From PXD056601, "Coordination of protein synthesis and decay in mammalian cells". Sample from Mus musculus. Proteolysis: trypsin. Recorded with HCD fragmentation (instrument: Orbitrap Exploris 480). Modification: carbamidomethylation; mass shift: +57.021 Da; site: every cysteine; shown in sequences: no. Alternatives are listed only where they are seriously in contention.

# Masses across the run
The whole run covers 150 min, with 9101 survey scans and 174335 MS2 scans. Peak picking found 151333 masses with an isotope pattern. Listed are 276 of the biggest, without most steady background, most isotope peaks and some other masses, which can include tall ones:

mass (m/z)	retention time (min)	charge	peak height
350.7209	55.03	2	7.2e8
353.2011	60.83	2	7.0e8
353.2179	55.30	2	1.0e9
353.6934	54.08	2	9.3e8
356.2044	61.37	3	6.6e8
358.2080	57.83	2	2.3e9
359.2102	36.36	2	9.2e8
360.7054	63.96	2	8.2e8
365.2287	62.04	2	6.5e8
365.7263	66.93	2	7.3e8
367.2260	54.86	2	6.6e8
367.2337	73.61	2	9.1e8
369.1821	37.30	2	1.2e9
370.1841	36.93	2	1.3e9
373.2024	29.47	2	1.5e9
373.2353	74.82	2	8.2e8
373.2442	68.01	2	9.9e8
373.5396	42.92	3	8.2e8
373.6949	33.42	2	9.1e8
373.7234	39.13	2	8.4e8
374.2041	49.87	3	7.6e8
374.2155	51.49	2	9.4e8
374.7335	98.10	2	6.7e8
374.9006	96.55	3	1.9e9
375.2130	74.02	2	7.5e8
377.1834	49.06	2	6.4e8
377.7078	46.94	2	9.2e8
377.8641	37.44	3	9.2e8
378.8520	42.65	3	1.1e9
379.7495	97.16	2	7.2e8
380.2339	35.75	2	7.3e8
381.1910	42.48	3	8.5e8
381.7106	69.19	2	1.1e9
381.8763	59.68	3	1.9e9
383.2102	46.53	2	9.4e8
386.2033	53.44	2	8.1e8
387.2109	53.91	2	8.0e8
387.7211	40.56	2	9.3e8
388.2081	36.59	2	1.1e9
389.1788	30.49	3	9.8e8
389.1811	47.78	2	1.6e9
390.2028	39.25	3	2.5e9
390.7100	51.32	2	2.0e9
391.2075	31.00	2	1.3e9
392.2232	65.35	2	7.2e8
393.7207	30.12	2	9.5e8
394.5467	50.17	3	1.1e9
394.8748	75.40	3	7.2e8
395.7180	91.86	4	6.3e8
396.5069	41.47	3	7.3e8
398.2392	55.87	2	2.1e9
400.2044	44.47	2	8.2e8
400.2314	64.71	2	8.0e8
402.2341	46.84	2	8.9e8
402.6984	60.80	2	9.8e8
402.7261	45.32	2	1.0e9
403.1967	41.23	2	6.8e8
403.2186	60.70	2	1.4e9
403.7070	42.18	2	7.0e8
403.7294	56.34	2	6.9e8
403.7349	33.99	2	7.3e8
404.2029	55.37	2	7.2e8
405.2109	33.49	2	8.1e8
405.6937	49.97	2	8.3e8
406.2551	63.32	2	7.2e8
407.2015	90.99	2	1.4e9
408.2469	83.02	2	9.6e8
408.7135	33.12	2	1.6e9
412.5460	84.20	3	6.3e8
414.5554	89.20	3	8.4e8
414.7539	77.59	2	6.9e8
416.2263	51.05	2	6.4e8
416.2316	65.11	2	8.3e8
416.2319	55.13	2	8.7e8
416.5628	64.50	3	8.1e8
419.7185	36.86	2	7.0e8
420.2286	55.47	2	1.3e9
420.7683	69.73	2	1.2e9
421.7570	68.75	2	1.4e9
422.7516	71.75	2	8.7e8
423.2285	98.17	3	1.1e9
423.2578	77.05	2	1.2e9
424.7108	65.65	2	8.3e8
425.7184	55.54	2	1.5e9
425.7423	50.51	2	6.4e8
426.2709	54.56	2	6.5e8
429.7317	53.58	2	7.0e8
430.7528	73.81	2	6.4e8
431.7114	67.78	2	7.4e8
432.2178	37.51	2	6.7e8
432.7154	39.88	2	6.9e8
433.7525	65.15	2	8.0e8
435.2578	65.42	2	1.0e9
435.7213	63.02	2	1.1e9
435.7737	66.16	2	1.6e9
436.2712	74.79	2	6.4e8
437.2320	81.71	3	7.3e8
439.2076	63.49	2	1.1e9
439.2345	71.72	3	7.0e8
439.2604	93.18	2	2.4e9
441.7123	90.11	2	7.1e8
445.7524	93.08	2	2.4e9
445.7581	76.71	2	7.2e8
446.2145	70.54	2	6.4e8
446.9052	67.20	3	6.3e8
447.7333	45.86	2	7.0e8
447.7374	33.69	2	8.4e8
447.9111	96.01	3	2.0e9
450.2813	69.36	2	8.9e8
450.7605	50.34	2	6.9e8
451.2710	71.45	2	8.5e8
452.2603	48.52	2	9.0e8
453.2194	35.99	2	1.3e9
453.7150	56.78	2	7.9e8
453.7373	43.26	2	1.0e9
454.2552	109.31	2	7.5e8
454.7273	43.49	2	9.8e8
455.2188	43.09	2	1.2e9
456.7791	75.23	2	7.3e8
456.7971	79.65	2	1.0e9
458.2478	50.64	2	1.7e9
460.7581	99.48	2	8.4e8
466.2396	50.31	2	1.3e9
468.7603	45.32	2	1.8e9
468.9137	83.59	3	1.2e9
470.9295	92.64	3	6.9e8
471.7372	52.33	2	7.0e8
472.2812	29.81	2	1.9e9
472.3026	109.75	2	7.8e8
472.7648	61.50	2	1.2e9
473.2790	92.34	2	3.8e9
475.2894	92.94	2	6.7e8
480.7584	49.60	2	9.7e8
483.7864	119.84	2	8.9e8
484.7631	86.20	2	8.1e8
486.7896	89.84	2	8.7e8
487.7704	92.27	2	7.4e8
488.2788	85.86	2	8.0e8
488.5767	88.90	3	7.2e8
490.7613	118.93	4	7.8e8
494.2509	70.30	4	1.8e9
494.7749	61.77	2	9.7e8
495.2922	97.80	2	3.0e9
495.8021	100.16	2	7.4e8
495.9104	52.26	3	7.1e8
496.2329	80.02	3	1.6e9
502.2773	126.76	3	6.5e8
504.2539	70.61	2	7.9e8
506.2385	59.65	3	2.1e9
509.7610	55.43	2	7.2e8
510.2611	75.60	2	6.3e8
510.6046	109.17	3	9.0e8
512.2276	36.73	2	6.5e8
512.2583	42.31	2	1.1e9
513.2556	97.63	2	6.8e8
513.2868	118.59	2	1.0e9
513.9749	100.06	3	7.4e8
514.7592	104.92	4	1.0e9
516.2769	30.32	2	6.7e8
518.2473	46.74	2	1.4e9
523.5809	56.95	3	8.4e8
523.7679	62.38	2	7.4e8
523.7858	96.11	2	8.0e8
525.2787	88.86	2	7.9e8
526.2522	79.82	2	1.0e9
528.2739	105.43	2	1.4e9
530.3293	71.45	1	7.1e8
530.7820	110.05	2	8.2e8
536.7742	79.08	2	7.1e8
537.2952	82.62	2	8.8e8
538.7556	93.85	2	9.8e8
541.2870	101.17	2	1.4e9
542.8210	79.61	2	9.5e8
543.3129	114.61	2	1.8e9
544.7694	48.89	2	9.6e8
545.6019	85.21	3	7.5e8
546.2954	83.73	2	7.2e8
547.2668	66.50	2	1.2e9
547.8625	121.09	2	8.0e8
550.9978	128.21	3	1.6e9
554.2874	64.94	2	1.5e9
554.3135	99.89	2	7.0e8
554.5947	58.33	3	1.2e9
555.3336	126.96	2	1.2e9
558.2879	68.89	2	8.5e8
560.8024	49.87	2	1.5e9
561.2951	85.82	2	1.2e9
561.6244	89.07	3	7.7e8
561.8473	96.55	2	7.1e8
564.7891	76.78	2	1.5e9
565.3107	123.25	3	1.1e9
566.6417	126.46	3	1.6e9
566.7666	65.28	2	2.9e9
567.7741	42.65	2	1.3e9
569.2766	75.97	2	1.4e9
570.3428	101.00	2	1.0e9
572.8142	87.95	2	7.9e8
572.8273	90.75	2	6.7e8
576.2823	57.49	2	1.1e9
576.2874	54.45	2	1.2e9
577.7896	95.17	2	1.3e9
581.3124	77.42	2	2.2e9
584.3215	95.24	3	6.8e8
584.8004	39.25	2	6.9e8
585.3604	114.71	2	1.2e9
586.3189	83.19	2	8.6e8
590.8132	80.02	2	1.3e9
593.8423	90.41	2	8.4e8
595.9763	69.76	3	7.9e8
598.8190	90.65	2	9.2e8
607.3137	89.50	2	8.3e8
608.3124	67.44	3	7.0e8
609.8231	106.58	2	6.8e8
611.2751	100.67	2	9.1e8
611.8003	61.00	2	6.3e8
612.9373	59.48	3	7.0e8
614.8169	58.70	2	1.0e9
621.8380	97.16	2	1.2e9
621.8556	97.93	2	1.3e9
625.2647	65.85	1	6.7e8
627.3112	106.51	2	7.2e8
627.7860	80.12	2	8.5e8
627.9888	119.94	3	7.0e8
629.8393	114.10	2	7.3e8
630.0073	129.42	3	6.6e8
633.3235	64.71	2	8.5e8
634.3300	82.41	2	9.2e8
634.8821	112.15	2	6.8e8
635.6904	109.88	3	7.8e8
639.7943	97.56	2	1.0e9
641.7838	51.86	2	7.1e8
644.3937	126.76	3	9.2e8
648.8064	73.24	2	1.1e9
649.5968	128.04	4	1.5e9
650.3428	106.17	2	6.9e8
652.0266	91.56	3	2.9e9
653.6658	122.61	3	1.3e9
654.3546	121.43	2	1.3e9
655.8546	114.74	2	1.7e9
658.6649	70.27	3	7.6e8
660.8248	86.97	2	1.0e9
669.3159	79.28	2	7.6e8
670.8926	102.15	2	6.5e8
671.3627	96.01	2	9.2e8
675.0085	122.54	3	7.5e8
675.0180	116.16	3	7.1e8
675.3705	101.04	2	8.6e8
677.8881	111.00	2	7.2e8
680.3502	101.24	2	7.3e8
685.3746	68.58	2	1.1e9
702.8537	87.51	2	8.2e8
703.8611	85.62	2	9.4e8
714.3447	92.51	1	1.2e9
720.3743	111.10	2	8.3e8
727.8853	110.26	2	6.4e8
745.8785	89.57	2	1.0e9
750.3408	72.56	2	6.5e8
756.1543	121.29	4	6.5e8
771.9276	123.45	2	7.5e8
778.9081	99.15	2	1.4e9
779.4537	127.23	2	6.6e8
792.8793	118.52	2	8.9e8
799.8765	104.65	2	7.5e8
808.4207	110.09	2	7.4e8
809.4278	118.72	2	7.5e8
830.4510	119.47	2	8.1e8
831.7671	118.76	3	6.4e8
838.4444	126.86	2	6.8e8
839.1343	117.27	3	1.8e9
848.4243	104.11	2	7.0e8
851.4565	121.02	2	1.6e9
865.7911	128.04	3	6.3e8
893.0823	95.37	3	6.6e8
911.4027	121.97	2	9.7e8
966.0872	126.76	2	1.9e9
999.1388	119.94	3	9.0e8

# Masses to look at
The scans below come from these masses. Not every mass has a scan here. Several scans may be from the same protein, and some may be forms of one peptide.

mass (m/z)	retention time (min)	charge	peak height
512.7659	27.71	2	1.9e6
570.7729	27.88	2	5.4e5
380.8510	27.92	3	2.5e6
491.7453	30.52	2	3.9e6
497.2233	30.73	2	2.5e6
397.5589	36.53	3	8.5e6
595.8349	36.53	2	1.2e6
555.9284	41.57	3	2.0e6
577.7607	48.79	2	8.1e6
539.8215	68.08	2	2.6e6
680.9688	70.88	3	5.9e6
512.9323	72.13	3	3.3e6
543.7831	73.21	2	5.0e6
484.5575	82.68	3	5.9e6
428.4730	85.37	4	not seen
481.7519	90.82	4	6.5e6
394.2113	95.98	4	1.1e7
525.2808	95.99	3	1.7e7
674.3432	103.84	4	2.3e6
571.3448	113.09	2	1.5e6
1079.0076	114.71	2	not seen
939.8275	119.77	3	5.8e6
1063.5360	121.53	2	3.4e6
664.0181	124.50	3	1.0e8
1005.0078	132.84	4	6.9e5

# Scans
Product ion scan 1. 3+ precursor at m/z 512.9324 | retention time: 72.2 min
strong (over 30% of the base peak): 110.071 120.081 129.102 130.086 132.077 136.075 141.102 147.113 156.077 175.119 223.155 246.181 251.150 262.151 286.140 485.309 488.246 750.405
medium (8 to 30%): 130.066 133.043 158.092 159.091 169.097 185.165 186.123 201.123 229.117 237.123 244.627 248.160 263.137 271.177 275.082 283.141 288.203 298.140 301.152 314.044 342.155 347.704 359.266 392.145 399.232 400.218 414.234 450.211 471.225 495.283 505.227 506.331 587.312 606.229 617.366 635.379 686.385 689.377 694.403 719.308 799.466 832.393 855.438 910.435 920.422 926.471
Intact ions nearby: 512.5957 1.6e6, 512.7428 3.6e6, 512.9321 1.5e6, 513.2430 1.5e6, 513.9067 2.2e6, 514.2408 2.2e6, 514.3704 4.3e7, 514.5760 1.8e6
Interpretation: ENENHILVVPESR with an M+1 precursor
Match confidence: 0.99
Identified fragments: 175.12 y1, 262.15 y2, 488.25 y4, 244.63 y4²⁺, 587.31 y5, 686.39 y6, 799.47 y7, 158.09 y1-NH3, 471.23 y4-NH3, 606.23 b5-H2O, 719.31 b6-H2O, 832.39 b7-H2O, 110.07 immonium H

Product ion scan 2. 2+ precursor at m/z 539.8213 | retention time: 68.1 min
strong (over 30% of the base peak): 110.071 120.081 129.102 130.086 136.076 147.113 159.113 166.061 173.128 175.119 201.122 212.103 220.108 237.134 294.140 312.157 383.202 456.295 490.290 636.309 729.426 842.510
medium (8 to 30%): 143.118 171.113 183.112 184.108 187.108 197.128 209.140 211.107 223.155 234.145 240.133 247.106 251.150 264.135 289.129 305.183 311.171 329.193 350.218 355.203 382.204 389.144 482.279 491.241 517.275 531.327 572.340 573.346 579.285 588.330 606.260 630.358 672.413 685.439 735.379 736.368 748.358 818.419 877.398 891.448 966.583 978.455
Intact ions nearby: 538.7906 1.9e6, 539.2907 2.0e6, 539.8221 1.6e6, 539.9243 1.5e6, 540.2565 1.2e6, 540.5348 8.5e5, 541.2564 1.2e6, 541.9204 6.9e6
Interpretation: VHLGLQGNLK
Match confidence: 0.99
Identified fragments: 147.11 y1, 729.43 y7, 842.51 y8, 490.29 y9²⁺, 237.13 b2, 350.22 b3, 129.10 y1-H2O, 130.09 y1-NH3, 209.14 a2, 110.07 immonium H
Likely interfering peptide: IDKTDYM(+15.99)VGSYGPR, 3+, precursor 539.92. Ions: 175.12 y1, 329.19 y3, 579.29 y5, 636.31 y6, 735.38 y7

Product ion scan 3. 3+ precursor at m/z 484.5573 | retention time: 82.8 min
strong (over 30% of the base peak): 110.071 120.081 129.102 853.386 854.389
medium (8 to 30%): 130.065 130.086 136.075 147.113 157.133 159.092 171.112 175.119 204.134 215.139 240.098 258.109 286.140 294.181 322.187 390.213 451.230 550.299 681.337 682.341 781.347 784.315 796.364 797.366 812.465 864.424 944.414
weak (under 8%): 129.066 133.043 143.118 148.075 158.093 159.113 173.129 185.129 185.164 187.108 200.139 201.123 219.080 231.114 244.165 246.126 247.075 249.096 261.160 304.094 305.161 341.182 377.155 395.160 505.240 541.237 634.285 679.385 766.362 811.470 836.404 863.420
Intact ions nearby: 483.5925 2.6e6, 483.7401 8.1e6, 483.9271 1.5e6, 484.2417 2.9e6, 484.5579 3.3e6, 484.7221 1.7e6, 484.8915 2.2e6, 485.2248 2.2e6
Interpretation: IEQHYFEDWGK
Match confidence: 0.99
Identified fragments: 147.11 y1, 204.13 y2, 390.21 y3, 505.24 y4, 634.29 y5, 781.35 y6, 944.41 y7, 541.24 y8²⁺, 129.10 y1-H2O, 130.09 y1-NH3, 187.11 y2-NH3, 215.14 a2, 110.07 immonium H, 120.08 immonium F, 136.08 immonium Y, 159.09 immonium W

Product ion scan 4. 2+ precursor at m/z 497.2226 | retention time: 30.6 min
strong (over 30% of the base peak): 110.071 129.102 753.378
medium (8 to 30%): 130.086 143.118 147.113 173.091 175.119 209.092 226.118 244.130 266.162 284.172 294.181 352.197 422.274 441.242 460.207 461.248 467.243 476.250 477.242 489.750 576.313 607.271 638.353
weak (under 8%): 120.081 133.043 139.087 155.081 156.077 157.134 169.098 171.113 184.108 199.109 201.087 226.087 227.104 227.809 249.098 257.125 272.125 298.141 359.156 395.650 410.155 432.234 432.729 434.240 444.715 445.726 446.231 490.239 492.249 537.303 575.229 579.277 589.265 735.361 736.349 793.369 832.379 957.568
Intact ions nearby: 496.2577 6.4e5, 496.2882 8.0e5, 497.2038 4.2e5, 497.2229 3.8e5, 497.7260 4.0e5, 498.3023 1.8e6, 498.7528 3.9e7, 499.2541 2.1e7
Interpretation: EAGCVSSQR
Match confidence: 0.90
Identified fragments: 175.12 y1, 477.24 y4, 576.31 y5, 736.35 y6, 793.37 y7, 201.09 b2, 460.21 y4-NH3, 173.09 a2, 133.04 immonium C(cam)

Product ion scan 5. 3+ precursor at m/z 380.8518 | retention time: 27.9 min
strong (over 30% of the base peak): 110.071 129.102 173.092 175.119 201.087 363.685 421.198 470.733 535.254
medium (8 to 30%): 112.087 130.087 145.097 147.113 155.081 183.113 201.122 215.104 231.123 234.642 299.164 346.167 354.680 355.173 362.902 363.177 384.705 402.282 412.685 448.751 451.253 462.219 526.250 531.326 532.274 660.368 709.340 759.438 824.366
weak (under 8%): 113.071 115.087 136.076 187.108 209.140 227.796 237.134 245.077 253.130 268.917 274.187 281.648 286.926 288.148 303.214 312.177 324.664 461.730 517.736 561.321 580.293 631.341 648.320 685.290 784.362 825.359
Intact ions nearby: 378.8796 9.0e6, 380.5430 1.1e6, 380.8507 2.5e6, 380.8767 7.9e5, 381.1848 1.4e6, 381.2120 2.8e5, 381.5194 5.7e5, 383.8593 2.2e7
Interpretation: AEVDEEHRR
Match confidence: 0.99
Identified fragments: 175.12 y1, 234.64 y3²⁺, 299.16 y4²⁺, 363.69 y5²⁺, 421.20 y6²⁺, 470.73 y7²⁺, 535.25 y8²⁺, 201.09 b2, 451.25 y3-NH3, 580.29 y4-NH3, 709.34 y5-NH3, 354.68 y5-H2O²⁺, 355.17 y5-NH3²⁺, 824.37 y6-NH3, 412.69 y6-NH3²⁺, 461.73 y7-H2O²⁺, 462.22 y7-NH3²⁺, 526.25 y8-H2O²⁺, 173.09 a2, 187.11 int. VD-CO, 215.10 int. VD, 245.08 int. DE, 110.07 immonium H, 112.09 immonium R-NH3
Likely interfering peptide: DKHVEEVRK, 3+, precursor 380.54. Ions: 147.11 y1, 303.21 y2, 402.28 y3, 531.33 y4, 660.37 y5, 759.44 y6

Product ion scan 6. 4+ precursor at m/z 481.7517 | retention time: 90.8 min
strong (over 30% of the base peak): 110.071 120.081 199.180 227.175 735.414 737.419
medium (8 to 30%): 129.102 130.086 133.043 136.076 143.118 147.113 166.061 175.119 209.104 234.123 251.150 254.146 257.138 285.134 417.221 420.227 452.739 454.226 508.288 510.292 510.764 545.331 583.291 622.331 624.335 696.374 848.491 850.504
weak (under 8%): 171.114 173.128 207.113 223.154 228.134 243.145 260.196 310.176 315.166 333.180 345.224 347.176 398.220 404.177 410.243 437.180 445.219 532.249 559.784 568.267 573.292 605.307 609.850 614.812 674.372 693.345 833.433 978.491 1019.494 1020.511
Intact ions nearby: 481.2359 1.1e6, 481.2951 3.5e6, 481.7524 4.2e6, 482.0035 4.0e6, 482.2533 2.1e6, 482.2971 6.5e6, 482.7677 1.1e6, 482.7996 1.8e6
Interpretation: IHFHTGLVDAHLYCLK
Match confidence: 0.99
Identified fragments: 147.11 y1, 260.20 y2, 420.23 y3, 583.29 y4, 696.37 y5, 833.43 y6, 417.22 y6²⁺, 452.74 y7²⁺, 1019.49 y8, 559.78 y9²⁺, 251.15 b2, 398.22 b3, 693.35 b6, 347.18 b6²⁺, 510.76 b9²⁺, 614.81 b11²⁺, 129.10 y1-H2O, 130.09 y1-NH3, 223.15 a2, 110.07 immonium H, 120.08 immonium F, 133.04 immonium C(cam), 136.08 immonium Y
Likely interfering peptide: LIINSLYK, 2+, precursor 482.30. Ions: 227.18 b2, 310.18 y2, 510.29 y4, 624.34 y5, 737.42 y6, 850.50 y7

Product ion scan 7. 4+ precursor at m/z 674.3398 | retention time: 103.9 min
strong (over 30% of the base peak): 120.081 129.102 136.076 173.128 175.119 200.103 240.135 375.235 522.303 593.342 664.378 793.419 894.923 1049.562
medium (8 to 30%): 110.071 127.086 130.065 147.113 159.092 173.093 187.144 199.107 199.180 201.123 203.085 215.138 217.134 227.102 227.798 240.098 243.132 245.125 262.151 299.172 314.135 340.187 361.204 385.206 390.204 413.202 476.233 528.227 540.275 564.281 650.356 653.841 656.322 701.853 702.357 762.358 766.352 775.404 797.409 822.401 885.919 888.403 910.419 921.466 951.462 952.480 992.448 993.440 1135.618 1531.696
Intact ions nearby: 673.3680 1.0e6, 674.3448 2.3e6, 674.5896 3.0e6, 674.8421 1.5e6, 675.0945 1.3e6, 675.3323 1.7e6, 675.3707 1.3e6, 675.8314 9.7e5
Interpretation: EKPELAEPSHLNGPSSDLEAAFLSR
Match confidence: 0.90
Identified fragments: 175.12 y1, 262.15 y2, 375.24 y3, 522.30 y4, 593.34 y5, 664.38 y6, 793.42 y7, 797.41 b7, 701.85 b13²⁺, 894.92 b17²⁺, 951.46 b18²⁺, 245.13 y2-NH3, 775.40 y7-H2O, 240.14 b2-H2O, 650.36 b6-H2O, 390.20 b7-H2O²⁺, 885.92 b17-H2O²⁺, 173.13 int. LS-CO, 199.11 int. PE-CO, 201.12 int. LS, 215.14 int. EL-CO, 227.10 int. PE, 243.13 int. EL, 314.14 int. EPS, 340.19 int. PEL, 385.21 int. LEAA, 110.07 immonium H, 120.08 immonium F, 702.36 b13²⁺ 13C

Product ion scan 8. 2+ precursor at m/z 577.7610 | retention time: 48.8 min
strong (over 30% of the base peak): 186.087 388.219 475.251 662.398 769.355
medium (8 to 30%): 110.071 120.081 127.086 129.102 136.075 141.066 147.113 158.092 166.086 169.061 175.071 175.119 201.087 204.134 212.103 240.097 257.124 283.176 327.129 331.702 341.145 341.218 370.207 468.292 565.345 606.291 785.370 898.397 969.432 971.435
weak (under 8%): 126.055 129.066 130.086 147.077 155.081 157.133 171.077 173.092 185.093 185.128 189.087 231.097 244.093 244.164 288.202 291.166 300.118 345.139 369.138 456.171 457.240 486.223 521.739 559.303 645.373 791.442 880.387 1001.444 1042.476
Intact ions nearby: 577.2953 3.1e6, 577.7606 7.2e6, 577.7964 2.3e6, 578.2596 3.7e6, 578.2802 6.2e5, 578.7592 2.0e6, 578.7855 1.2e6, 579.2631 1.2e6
Interpretation: ANAEYMSPSGK
Match confidence: 0.99
Identified fragments: 147.11 y1, 204.13 y2, 291.17 y3, 388.22 y4, 475.25 y5, 606.29 y6, 769.36 y7, 898.40 y8, 969.43 y9, 186.09 b2, 257.12 b3, 129.10 y1-H2O, 130.09 y1-NH3, 370.21 y4-H2O, 457.24 y5-H2O, 880.39 y8-H2O, 169.06 b2-NH3, 240.10 b3-NH3, 369.14 b4-NH3, 158.09 a2, 173.09 int. AE-CO, 185.09 int. SP, 201.09 int. AE, 136.08 immonium Y
Likely interfering peptide: SSSTEPPPPVR, 2+, precursor 577.29. Ions: 175.07 b2, 175.12 y1, 468.29 y4, 565.35 y5, 662.40 y6, 791.44 y7

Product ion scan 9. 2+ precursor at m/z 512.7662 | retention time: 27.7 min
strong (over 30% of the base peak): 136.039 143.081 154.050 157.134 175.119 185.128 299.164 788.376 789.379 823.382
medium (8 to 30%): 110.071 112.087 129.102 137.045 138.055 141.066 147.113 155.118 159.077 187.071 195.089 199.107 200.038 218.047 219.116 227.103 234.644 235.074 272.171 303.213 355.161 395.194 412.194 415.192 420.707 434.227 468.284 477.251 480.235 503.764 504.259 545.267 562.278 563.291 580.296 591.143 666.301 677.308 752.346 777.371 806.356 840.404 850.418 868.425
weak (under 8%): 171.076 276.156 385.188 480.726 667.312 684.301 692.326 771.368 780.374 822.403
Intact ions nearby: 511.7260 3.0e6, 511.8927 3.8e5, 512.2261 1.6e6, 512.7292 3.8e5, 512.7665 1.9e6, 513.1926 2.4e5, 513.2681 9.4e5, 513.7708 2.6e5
Interpretation: AIAGDEHRR
Match confidence: 0.99
Identified fragments: 175.12 y1, 468.28 y3, 299.16 y4²⁺, 385.19 y6²⁺, 840.40 y7, 420.71 y7²⁺, 477.25 y8²⁺, 185.13 b2, 850.42 b8, 580.30 y4-NH3, 752.35 y6-NH3, 822.40 y7-H2O, 823.38 y7-NH3, 412.19 y7-NH3²⁺, 157.13 a2, 503.76 precursor-H2O²⁺, 504.26 precursor-NH3²⁺, 110.07 immonium H, 112.09 immonium R-NH3

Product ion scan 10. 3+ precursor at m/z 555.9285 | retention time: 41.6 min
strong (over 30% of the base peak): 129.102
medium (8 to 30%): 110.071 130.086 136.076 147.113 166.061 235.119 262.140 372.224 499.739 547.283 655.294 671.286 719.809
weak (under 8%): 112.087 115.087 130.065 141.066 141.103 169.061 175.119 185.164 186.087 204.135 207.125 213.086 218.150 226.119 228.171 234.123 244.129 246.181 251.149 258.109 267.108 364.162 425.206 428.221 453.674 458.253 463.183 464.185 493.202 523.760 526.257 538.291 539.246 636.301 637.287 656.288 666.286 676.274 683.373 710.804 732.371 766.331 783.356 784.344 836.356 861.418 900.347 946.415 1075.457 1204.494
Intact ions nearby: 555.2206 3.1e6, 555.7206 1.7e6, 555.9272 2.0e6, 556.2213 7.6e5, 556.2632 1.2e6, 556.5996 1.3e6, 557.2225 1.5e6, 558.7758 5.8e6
Interpretation: VKPHEEYQETYDK
Match confidence: 0.99
Identified fragments: 147.11 y1, 262.14 y2, 425.21 y3, 526.26 y4, 655.29 y5, 783.36 y6, 946.42 y7, 1075.46 y8, 1204.49 y9, 671.29 y10²⁺, 719.81 y11²⁺, 228.17 b2, 129.10 y1-H2O, 130.09 y1-NH3, 244.13 y2-H2O, 637.29 y5-H2O, 766.33 y6-NH3, 710.80 y11-H2O²⁺, 364.16 int. PHE, 493.20 int. PHEE, 110.07 immonium H, 136.08 immonium Y

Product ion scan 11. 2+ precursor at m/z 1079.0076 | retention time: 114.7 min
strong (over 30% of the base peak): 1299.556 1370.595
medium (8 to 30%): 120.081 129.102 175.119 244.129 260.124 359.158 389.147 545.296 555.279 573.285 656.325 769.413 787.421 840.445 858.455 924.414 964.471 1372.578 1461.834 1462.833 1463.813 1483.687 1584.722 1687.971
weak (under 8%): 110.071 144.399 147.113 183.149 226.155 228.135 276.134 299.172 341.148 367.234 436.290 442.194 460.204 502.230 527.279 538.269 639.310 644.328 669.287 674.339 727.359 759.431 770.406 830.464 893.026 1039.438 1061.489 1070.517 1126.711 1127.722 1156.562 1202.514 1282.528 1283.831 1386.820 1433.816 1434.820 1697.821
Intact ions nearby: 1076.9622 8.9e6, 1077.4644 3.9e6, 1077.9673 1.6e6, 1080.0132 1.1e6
Interpretation: KDDTLTLAPYDACWNAFR
Match confidence: 0.99
Identified fragments: 175.12 y1, 924.41 y7, 1039.44 y8, 1202.51 y9, 1299.56 y10, 1370.60 y11, 1483.69 y12, 1584.72 y13, 1697.82 y14, 244.13 b2, 359.16 b3, 460.20 b4, 573.29 b5, 674.34 b6, 787.42 b7, 858.46 b8, 1282.53 y10-NH3, 341.15 b3-H2O, 442.19 b4-H2O, 555.28 b5-H2O, 656.33 b6-H2O, 769.41 b7-H2O, 770.41 b7-NH3, 840.45 b8-H2O, 545.30 a5, 830.46 a8, 120.08 immonium F

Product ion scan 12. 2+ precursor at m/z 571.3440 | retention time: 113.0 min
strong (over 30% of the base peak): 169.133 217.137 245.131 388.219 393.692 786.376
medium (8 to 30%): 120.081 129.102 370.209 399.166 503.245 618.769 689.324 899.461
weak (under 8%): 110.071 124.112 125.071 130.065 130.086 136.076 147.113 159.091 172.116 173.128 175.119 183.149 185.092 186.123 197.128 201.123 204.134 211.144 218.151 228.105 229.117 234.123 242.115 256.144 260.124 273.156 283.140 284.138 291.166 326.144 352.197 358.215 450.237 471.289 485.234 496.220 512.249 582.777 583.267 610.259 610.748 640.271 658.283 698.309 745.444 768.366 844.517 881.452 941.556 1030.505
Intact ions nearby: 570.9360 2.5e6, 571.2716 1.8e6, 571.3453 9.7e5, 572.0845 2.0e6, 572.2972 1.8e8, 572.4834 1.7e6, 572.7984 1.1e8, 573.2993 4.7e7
Interpretation: SLPVSALDVLK
Match confidence: 0.90
Identified fragments: 147.11 y1, 745.44 y7, 844.52 y8, 941.56 y9, 471.29 y9²⁺, 201.12 b2, 129.10 y1-H2O, 130.09 y1-NH3, 173.13 a2
Likely interfering peptide: IMLPWDPSGK, 2+, precursor 572.30. Ions: 204.13 y2, 245.13 b2, 291.17 y3, 358.22 b3, 388.22 y4, 503.25 y5, 689.32 y6, 786.38 y7, 899.46 y8, 1030.51 y9

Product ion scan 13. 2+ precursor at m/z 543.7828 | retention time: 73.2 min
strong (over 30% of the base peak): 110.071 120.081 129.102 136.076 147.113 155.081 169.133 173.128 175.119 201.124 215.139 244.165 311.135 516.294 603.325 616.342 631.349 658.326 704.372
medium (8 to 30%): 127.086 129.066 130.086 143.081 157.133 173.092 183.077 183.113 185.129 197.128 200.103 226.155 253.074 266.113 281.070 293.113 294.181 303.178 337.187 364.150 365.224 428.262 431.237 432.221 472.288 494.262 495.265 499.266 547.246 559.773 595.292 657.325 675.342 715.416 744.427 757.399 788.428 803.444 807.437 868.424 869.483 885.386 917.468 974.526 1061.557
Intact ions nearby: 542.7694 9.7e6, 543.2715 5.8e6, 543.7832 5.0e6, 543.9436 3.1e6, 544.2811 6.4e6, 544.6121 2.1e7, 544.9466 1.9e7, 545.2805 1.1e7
Interpretation: EGPVTSPPFR
Match confidence: 0.99
Identified fragments: 175.12 y1, 516.29 y4, 603.33 y5, 704.37 y6, 803.44 y7, 499.27 y4-NH3, 266.11 b3-H2O, 120.08 immonium F

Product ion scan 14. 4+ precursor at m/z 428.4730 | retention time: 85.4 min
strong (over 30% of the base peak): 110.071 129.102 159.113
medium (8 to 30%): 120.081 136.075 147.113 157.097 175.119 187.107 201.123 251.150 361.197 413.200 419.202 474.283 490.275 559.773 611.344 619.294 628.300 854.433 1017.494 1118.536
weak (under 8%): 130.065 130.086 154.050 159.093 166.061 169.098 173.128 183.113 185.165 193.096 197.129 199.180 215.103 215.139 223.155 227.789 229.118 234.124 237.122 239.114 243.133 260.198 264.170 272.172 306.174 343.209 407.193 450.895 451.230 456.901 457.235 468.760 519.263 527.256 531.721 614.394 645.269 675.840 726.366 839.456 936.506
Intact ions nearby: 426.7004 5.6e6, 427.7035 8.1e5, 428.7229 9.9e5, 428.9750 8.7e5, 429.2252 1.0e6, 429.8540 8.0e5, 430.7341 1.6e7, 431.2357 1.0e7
Interpretation: GVSVLHTYQDHLWR
Match confidence: 0.99
Identified fragments: 175.12 y1, 361.20 y2, 474.28 y3, 611.34 y4, 306.17 y4²⁺, 726.37 y5, 854.43 y6, 1017.49 y7, 1118.54 y8, 559.77 y8²⁺, 628.30 y9²⁺, 419.20 y9³⁺, 456.90 y10³⁺, 157.10 b2, 619.29 b11²⁺, 413.20 b11³⁺, 675.84 b12²⁺, 450.90 b12³⁺, 839.46 b8-H2O, 129.10 a2, 159.11 int. VS-CO, 169.10 int. VS-H2O, 187.11 int. VS, 223.16 int. LH-CO, 239.11 int. HT, 251.15 int. LH, 110.07 immonium H, 136.08 immonium Y, 159.09 immonium W, 451.23 b12³⁺ 13C, 457.24 y10³⁺ 13C

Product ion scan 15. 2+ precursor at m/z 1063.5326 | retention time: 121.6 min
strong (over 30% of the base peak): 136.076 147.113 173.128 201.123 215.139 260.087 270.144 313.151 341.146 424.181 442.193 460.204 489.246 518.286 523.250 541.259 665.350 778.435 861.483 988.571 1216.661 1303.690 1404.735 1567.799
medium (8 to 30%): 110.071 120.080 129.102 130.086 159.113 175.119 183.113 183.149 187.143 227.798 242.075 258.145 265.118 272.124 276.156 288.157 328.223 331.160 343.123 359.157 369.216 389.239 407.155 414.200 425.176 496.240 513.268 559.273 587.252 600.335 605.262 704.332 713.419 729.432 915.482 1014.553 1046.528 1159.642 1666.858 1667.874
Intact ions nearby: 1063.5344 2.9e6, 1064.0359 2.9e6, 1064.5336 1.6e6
Interpretation: GDSVTVYTSGGNPILFELEK
Match confidence: 0.99
Identified fragments: 147.11 y1, 276.16 y2, 389.24 y3, 518.29 y4, 665.35 y5, 778.44 y6, 988.57 y8, 1159.64 y10, 1216.66 y11, 1303.69 y12, 1404.74 y13, 1567.80 y14, 1666.86 y15, 260.09 b3, 359.16 b4, 460.20 b5, 559.27 b6, 129.10 y1-H2O, 130.09 y1-NH3, 258.15 y2-H2O, 242.08 b3-H2O, 341.15 b4-H2O, 442.19 b5-H2O, 541.26 b6-H2O, 704.33 b7-H2O, 331.16 a4, 173.13 int. VT-CO, 183.11 int. VT-H2O, 201.12 int. VT, 265.12 int. YT, 270.14 int. SVT-H2O, 288.16 int. SVT, 600.34 int. PILFE, 713.42 int. PILFEL, 120.08 immonium F, 136.08 immonium Y, 1667.87 y15 13C

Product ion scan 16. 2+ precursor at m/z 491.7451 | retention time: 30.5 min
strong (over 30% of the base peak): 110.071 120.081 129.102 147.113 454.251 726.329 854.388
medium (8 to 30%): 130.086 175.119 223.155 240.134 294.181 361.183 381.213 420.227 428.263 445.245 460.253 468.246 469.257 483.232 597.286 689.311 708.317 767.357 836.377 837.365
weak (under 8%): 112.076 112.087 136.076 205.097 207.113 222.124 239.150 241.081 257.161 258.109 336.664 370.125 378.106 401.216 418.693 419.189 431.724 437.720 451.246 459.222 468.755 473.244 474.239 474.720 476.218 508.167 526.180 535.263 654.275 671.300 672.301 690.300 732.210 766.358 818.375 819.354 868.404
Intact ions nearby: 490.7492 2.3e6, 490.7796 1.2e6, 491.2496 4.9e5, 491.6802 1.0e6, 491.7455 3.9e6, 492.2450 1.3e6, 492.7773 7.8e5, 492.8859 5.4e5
Interpretation: KQEESSFK
Match confidence: 0.99
Identified fragments: 147.11 y1, 294.18 y2, 381.21 y3, 468.25 y4, 597.29 y5, 726.33 y6, 854.39 y7, 257.16 b2, 689.31 b6, 836.38 b7, 418.69 b7²⁺, 129.10 y1-H2O, 130.09 y1-NH3, 708.32 y6-H2O, 837.37 y7-NH3, 419.19 y7-NH3²⁺, 239.15 b2-H2O, 240.13 b2-NH3, 671.30 b6-H2O, 818.38 b7-H2O, 819.35 b7-NH3, 483.23 precursor-NH3²⁺, 258.11 int. QE, 120.08 immonium F

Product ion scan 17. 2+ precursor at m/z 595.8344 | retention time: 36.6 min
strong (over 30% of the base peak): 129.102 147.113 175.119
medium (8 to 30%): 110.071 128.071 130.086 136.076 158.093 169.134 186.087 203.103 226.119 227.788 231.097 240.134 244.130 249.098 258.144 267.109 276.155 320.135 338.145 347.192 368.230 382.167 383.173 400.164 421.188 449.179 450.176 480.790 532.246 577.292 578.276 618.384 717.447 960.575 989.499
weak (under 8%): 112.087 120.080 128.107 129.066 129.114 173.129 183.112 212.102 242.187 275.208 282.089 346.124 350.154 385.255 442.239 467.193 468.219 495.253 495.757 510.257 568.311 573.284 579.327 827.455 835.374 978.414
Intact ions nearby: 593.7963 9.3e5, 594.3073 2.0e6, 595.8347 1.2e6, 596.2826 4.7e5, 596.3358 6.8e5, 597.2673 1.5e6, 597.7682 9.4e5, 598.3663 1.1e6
Interpretation: TEDKVTELKK
Match confidence: 0.99
Identified fragments: 147.11 y1, 275.21 y2, 618.38 y5, 717.45 y6, 960.58 y8, 480.79 y8²⁺, 231.10 b2, 346.12 b3, 573.28 b5, 129.10 y1-H2O, 130.09 y1-NH3, 203.10 a2

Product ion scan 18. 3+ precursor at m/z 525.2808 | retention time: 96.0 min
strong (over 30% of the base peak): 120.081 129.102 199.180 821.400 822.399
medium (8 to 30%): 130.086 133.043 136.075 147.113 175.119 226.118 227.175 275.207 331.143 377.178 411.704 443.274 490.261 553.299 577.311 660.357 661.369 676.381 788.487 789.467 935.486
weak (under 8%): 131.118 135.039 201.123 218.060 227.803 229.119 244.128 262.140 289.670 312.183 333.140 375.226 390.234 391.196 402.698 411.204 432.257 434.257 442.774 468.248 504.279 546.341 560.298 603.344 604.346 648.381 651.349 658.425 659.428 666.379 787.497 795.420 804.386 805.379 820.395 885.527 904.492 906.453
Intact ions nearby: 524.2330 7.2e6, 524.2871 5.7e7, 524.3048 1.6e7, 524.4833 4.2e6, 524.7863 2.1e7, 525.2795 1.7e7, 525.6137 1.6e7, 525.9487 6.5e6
Interpretation: FKDIFQEIYDKK
Match confidence: 0.99
Identified fragments: 147.11 y1, 275.21 y2, 390.23 y3, 553.30 y4, 666.38 y5, 795.42 y6, 391.20 b3, 504.28 b4, 651.35 b5, 129.10 y1-H2O, 130.09 y1-NH3, 906.45 y7-NH3, 244.13 b4-NH3²⁺, 120.08 immonium F, 136.08 immonium Y
Likely interfering peptide: LLCGLLSDR, 2+, precursor 523.78. Ions: 175.12 y1, 227.18 b2, 377.18 y3, 490.26 y4, 603.34 y5, 820.40 y7

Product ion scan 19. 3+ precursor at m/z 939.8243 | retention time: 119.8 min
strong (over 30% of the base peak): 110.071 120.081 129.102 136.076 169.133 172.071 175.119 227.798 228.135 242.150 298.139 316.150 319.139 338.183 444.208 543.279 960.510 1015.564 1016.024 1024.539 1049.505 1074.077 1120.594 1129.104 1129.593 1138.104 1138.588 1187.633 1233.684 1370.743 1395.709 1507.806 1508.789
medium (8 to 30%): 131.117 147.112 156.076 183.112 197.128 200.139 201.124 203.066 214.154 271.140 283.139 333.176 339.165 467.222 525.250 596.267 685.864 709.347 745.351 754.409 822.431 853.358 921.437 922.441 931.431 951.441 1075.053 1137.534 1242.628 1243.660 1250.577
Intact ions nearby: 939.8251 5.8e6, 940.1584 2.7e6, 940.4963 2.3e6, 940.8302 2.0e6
Interpretation: DSLQVQVQGNQIHHLGQLLLEEYR
Match confidence: 0.99
Identified fragments: 175.12 y1, 338.18 y2, 467.22 y3, 596.27 y4, 709.35 y5, 822.43 y6, 1120.59 y9, 1233.68 y10, 1370.74 y11, 685.86 y11²⁺, 1507.81 y12, 754.41 y12²⁺, 960.51 y16²⁺, 1024.54 y17²⁺, 1074.08 y18²⁺, 1138.10 y19²⁺, 1187.63 y20²⁺, 203.07 b2, 316.15 b3, 444.21 b4, 543.28 b5, 1016.02 y17-NH3²⁺, 1129.10 y19-H2O²⁺, 1129.59 y19-NH3²⁺, 298.14 b3-H2O, 172.07 int. GN, 183.11 int. SL-H2O, 200.14 int. QV-CO, 201.12 int. SL, 214.15 int. LQ-CO, 228.14 int. QV, 242.15 int. LQ, 110.07 immonium H, 136.08 immonium Y

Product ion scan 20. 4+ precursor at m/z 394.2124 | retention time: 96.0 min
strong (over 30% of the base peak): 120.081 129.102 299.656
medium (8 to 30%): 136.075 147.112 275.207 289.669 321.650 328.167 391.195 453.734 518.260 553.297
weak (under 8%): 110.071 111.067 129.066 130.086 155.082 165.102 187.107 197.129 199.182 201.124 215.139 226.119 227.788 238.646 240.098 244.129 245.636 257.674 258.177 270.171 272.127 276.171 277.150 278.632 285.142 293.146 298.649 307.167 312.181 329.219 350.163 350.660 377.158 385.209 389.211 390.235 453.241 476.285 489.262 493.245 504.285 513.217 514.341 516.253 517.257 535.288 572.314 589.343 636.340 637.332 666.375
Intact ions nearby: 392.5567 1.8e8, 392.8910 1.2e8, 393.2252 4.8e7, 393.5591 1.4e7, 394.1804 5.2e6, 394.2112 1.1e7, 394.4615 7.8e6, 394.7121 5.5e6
The same neutral mass as scan 18, at another charge and at about the same time. The peaks in common include that scan's b3, b4, y1, y2, y3, y4 and y5.
Interpretation: FKDIFQEIYDKK
Match confidence: 0.99
Identified fragments: 147.11 y1, 275.21 y2, 390.24 y3, 553.30 y4, 277.15 y4²⁺, 666.38 y5, 276.17 b2, 391.20 b3, 504.29 b4, 129.10 y1-H2O, 130.09 y1-NH3, 258.18 y2-NH3, 187.11 y3-NH3²⁺, 535.29 y4-H2O, 389.21 y6-H2O²⁺, 453.24 y7-H2O²⁺, 453.73 y7-NH3²⁺, 244.13 b4-NH3²⁺, 476.29 a4, 518.26 int. IFQE, 120.08 immonium F, 136.08 immonium Y

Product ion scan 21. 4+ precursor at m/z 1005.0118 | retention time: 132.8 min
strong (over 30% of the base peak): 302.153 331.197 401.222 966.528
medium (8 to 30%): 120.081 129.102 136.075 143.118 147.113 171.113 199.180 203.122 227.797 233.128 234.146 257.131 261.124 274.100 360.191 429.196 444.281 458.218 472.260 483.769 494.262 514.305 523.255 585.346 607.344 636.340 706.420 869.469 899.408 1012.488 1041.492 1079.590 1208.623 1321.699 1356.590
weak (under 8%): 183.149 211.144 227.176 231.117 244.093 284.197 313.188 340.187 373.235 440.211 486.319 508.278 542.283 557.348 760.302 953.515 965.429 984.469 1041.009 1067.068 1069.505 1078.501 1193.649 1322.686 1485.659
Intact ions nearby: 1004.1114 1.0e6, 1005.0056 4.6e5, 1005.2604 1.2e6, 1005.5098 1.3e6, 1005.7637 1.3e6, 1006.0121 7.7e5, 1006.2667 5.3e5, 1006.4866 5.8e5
Interpretation: GIMVLAGDTLPIEVYCHLPVLCEDQNLPYVYIPSK
Match confidence: 0.90
Identified fragments: 147.11 y1, 234.15 y2, 331.20 y3, 444.28 y4, 607.34 y5, 869.47 y7, 966.53 y8, 483.77 y8²⁺, 1193.65 y10, 171.11 b2, 302.15 b3, 401.22 b4, 514.31 b5, 585.35 b6, 129.10 y1-H2O, 313.19 y3-H2O, 953.52 b10-H2O, 143.12 a2, 557.35 a6, 183.15 int. LP-CO, 203.12 int. MV-CO, 211.14 int. LP, 231.12 int. MV, 233.13 int. PY-CO, 244.09 int. DQ, 261.12 int. PY, 284.20 int. VLA, 340.19 int. PIE, 360.19 int. PYV, 523.26 int. PYVY, 636.34 int. PYVYI, 136.08 immonium Y

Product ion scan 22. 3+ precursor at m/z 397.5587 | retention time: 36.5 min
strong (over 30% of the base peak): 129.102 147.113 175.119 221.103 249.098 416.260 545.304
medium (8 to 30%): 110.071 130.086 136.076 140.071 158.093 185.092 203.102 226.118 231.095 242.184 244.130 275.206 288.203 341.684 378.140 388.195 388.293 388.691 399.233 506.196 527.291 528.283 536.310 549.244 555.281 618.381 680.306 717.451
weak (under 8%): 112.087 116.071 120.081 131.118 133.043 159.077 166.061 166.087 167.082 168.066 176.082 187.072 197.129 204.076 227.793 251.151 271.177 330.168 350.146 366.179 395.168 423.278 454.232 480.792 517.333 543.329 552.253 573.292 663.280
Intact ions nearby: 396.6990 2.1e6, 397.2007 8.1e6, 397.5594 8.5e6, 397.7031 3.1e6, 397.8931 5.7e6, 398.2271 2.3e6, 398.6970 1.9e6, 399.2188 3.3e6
Same neutral mass as scan 17, in a different charge state and at about the same time. Shared peaks include scan 17's b2, b5, y1, y2, y5, y6 and y8²⁺.
Interpretation: TEDKVTELKK
Match confidence: 0.99
Identified fragments: 147.11 y1, 275.21 y2, 388.29 y3, 517.33 y4, 618.38 y5, 717.45 y6, 423.28 y7²⁺, 480.79 y8²⁺, 545.30 y9²⁺, 231.10 b2, 573.29 b5, 129.10 y1-H2O, 130.09 y1-NH3, 536.31 y9-H2O²⁺, 555.28 b5-H2O, 203.10 a2, 330.17 int. VTE

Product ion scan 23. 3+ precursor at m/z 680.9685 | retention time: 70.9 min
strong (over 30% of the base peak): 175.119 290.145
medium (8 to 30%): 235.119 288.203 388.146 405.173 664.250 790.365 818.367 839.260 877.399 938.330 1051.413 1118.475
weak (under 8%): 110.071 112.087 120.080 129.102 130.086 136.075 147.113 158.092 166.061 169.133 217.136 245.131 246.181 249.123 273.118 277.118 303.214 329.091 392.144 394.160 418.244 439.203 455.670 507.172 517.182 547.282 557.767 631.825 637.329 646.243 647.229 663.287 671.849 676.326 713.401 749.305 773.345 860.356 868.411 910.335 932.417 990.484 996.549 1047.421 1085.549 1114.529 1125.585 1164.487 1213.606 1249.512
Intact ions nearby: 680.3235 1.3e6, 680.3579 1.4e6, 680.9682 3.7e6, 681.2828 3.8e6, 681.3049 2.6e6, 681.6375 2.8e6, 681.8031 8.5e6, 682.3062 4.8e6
Interpretation: unassigned

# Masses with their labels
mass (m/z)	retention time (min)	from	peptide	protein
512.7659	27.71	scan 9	AIAGDEHRR	Ppp5c
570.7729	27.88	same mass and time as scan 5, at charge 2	AEVDEEHRR	Bloc1s5
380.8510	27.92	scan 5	AEVDEEHRR	Bloc1s5
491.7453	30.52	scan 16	KQEESSFK	Wnk1
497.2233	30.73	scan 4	EAGCVSSQR	Mto1
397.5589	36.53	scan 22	TEDKVTELKK	Wnk1
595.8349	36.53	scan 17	TEDKVTELKK	Wnk1
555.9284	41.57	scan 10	VKPHEEYQETYDK	Nhp2
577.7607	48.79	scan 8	ANAEYMSPSGK	Mtx2
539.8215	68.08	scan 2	VHLGLQGNLK	Eif2d
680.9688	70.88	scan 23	unknown	-
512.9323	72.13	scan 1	ENENHILVVPESR with an M+1 precursor	Cdk11b
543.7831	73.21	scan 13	EGPVTSPPFR	Wnk1
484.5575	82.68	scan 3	IEQHYFEDWGK	Mtx2
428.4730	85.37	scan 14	GVSVLHTYQDHLWR	Eif2d
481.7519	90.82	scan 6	IHFHTGLVDAHLYCLK	Eif2b3
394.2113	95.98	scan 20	FKDIFQEIYDKK	Idh1
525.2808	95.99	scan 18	FKDIFQEIYDKK	Idh1
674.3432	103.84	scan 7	EKPELAEPSHLNGPSSDLEAAFLSR	Wnk1
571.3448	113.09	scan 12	SLPVSALDVLK	Mto1
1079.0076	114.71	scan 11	KDDTLTLAPYDACWNAFR	Eif2b3
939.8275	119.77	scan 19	DSLQVQVQGNQIHHLGQLLLEEYR	Eif2d
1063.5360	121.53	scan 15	GDSVTVYTSGGNPILFELEK	Eif2d
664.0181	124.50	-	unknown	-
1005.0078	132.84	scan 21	GIMVLAGDTLPIEVYCHLPVLCEDQNLPYVYIPSK	Nhp2

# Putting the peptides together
- Scans 2, 14, 15 and 19: 4 peptides of Eukaryotic translation initiation factor 2D (Eif2d, Q61211). These scans cover residues 58-77, 165-178, 201-210 and 529-552 of its 570 residues.
- Scans 3 and 8: 2 peptides of Metaxin-2 (Mtx2, O88441). These scans cover residues 61-71 and 249-259 of its 263 residues.
- Scans 4 and 12: 2 peptides of 5-taurinomethyluridine-[tRNA] synthase subunit MTO1, mitochondrial (Mto1, Q923Z3). These scans cover residues 491-499 and 541-551 of its 669 residues.
- Scans 6 and 11: 2 peptides of Translation initiation factor eIF2B subunit gamma (Eif2b3, B1AUN2). These scans cover residues 193-208 and 269-286 of its 452 residues.
- Scans 7, 13, 16, 17 and 22: 4 peptides of Serine/threonine-protein kinase WNK1 (Wnk1, P83741). These scans cover residues 583-590, 1958-1977 and 1992-2016 of its 2377 residues.
- Scans 10 and 21: 2 peptides of H/ACA ribonucleoprotein complex subunit 2 (Nhp2, Q9CRB2). These scans cover residues 77-111 and 129-141 of its 153 residues.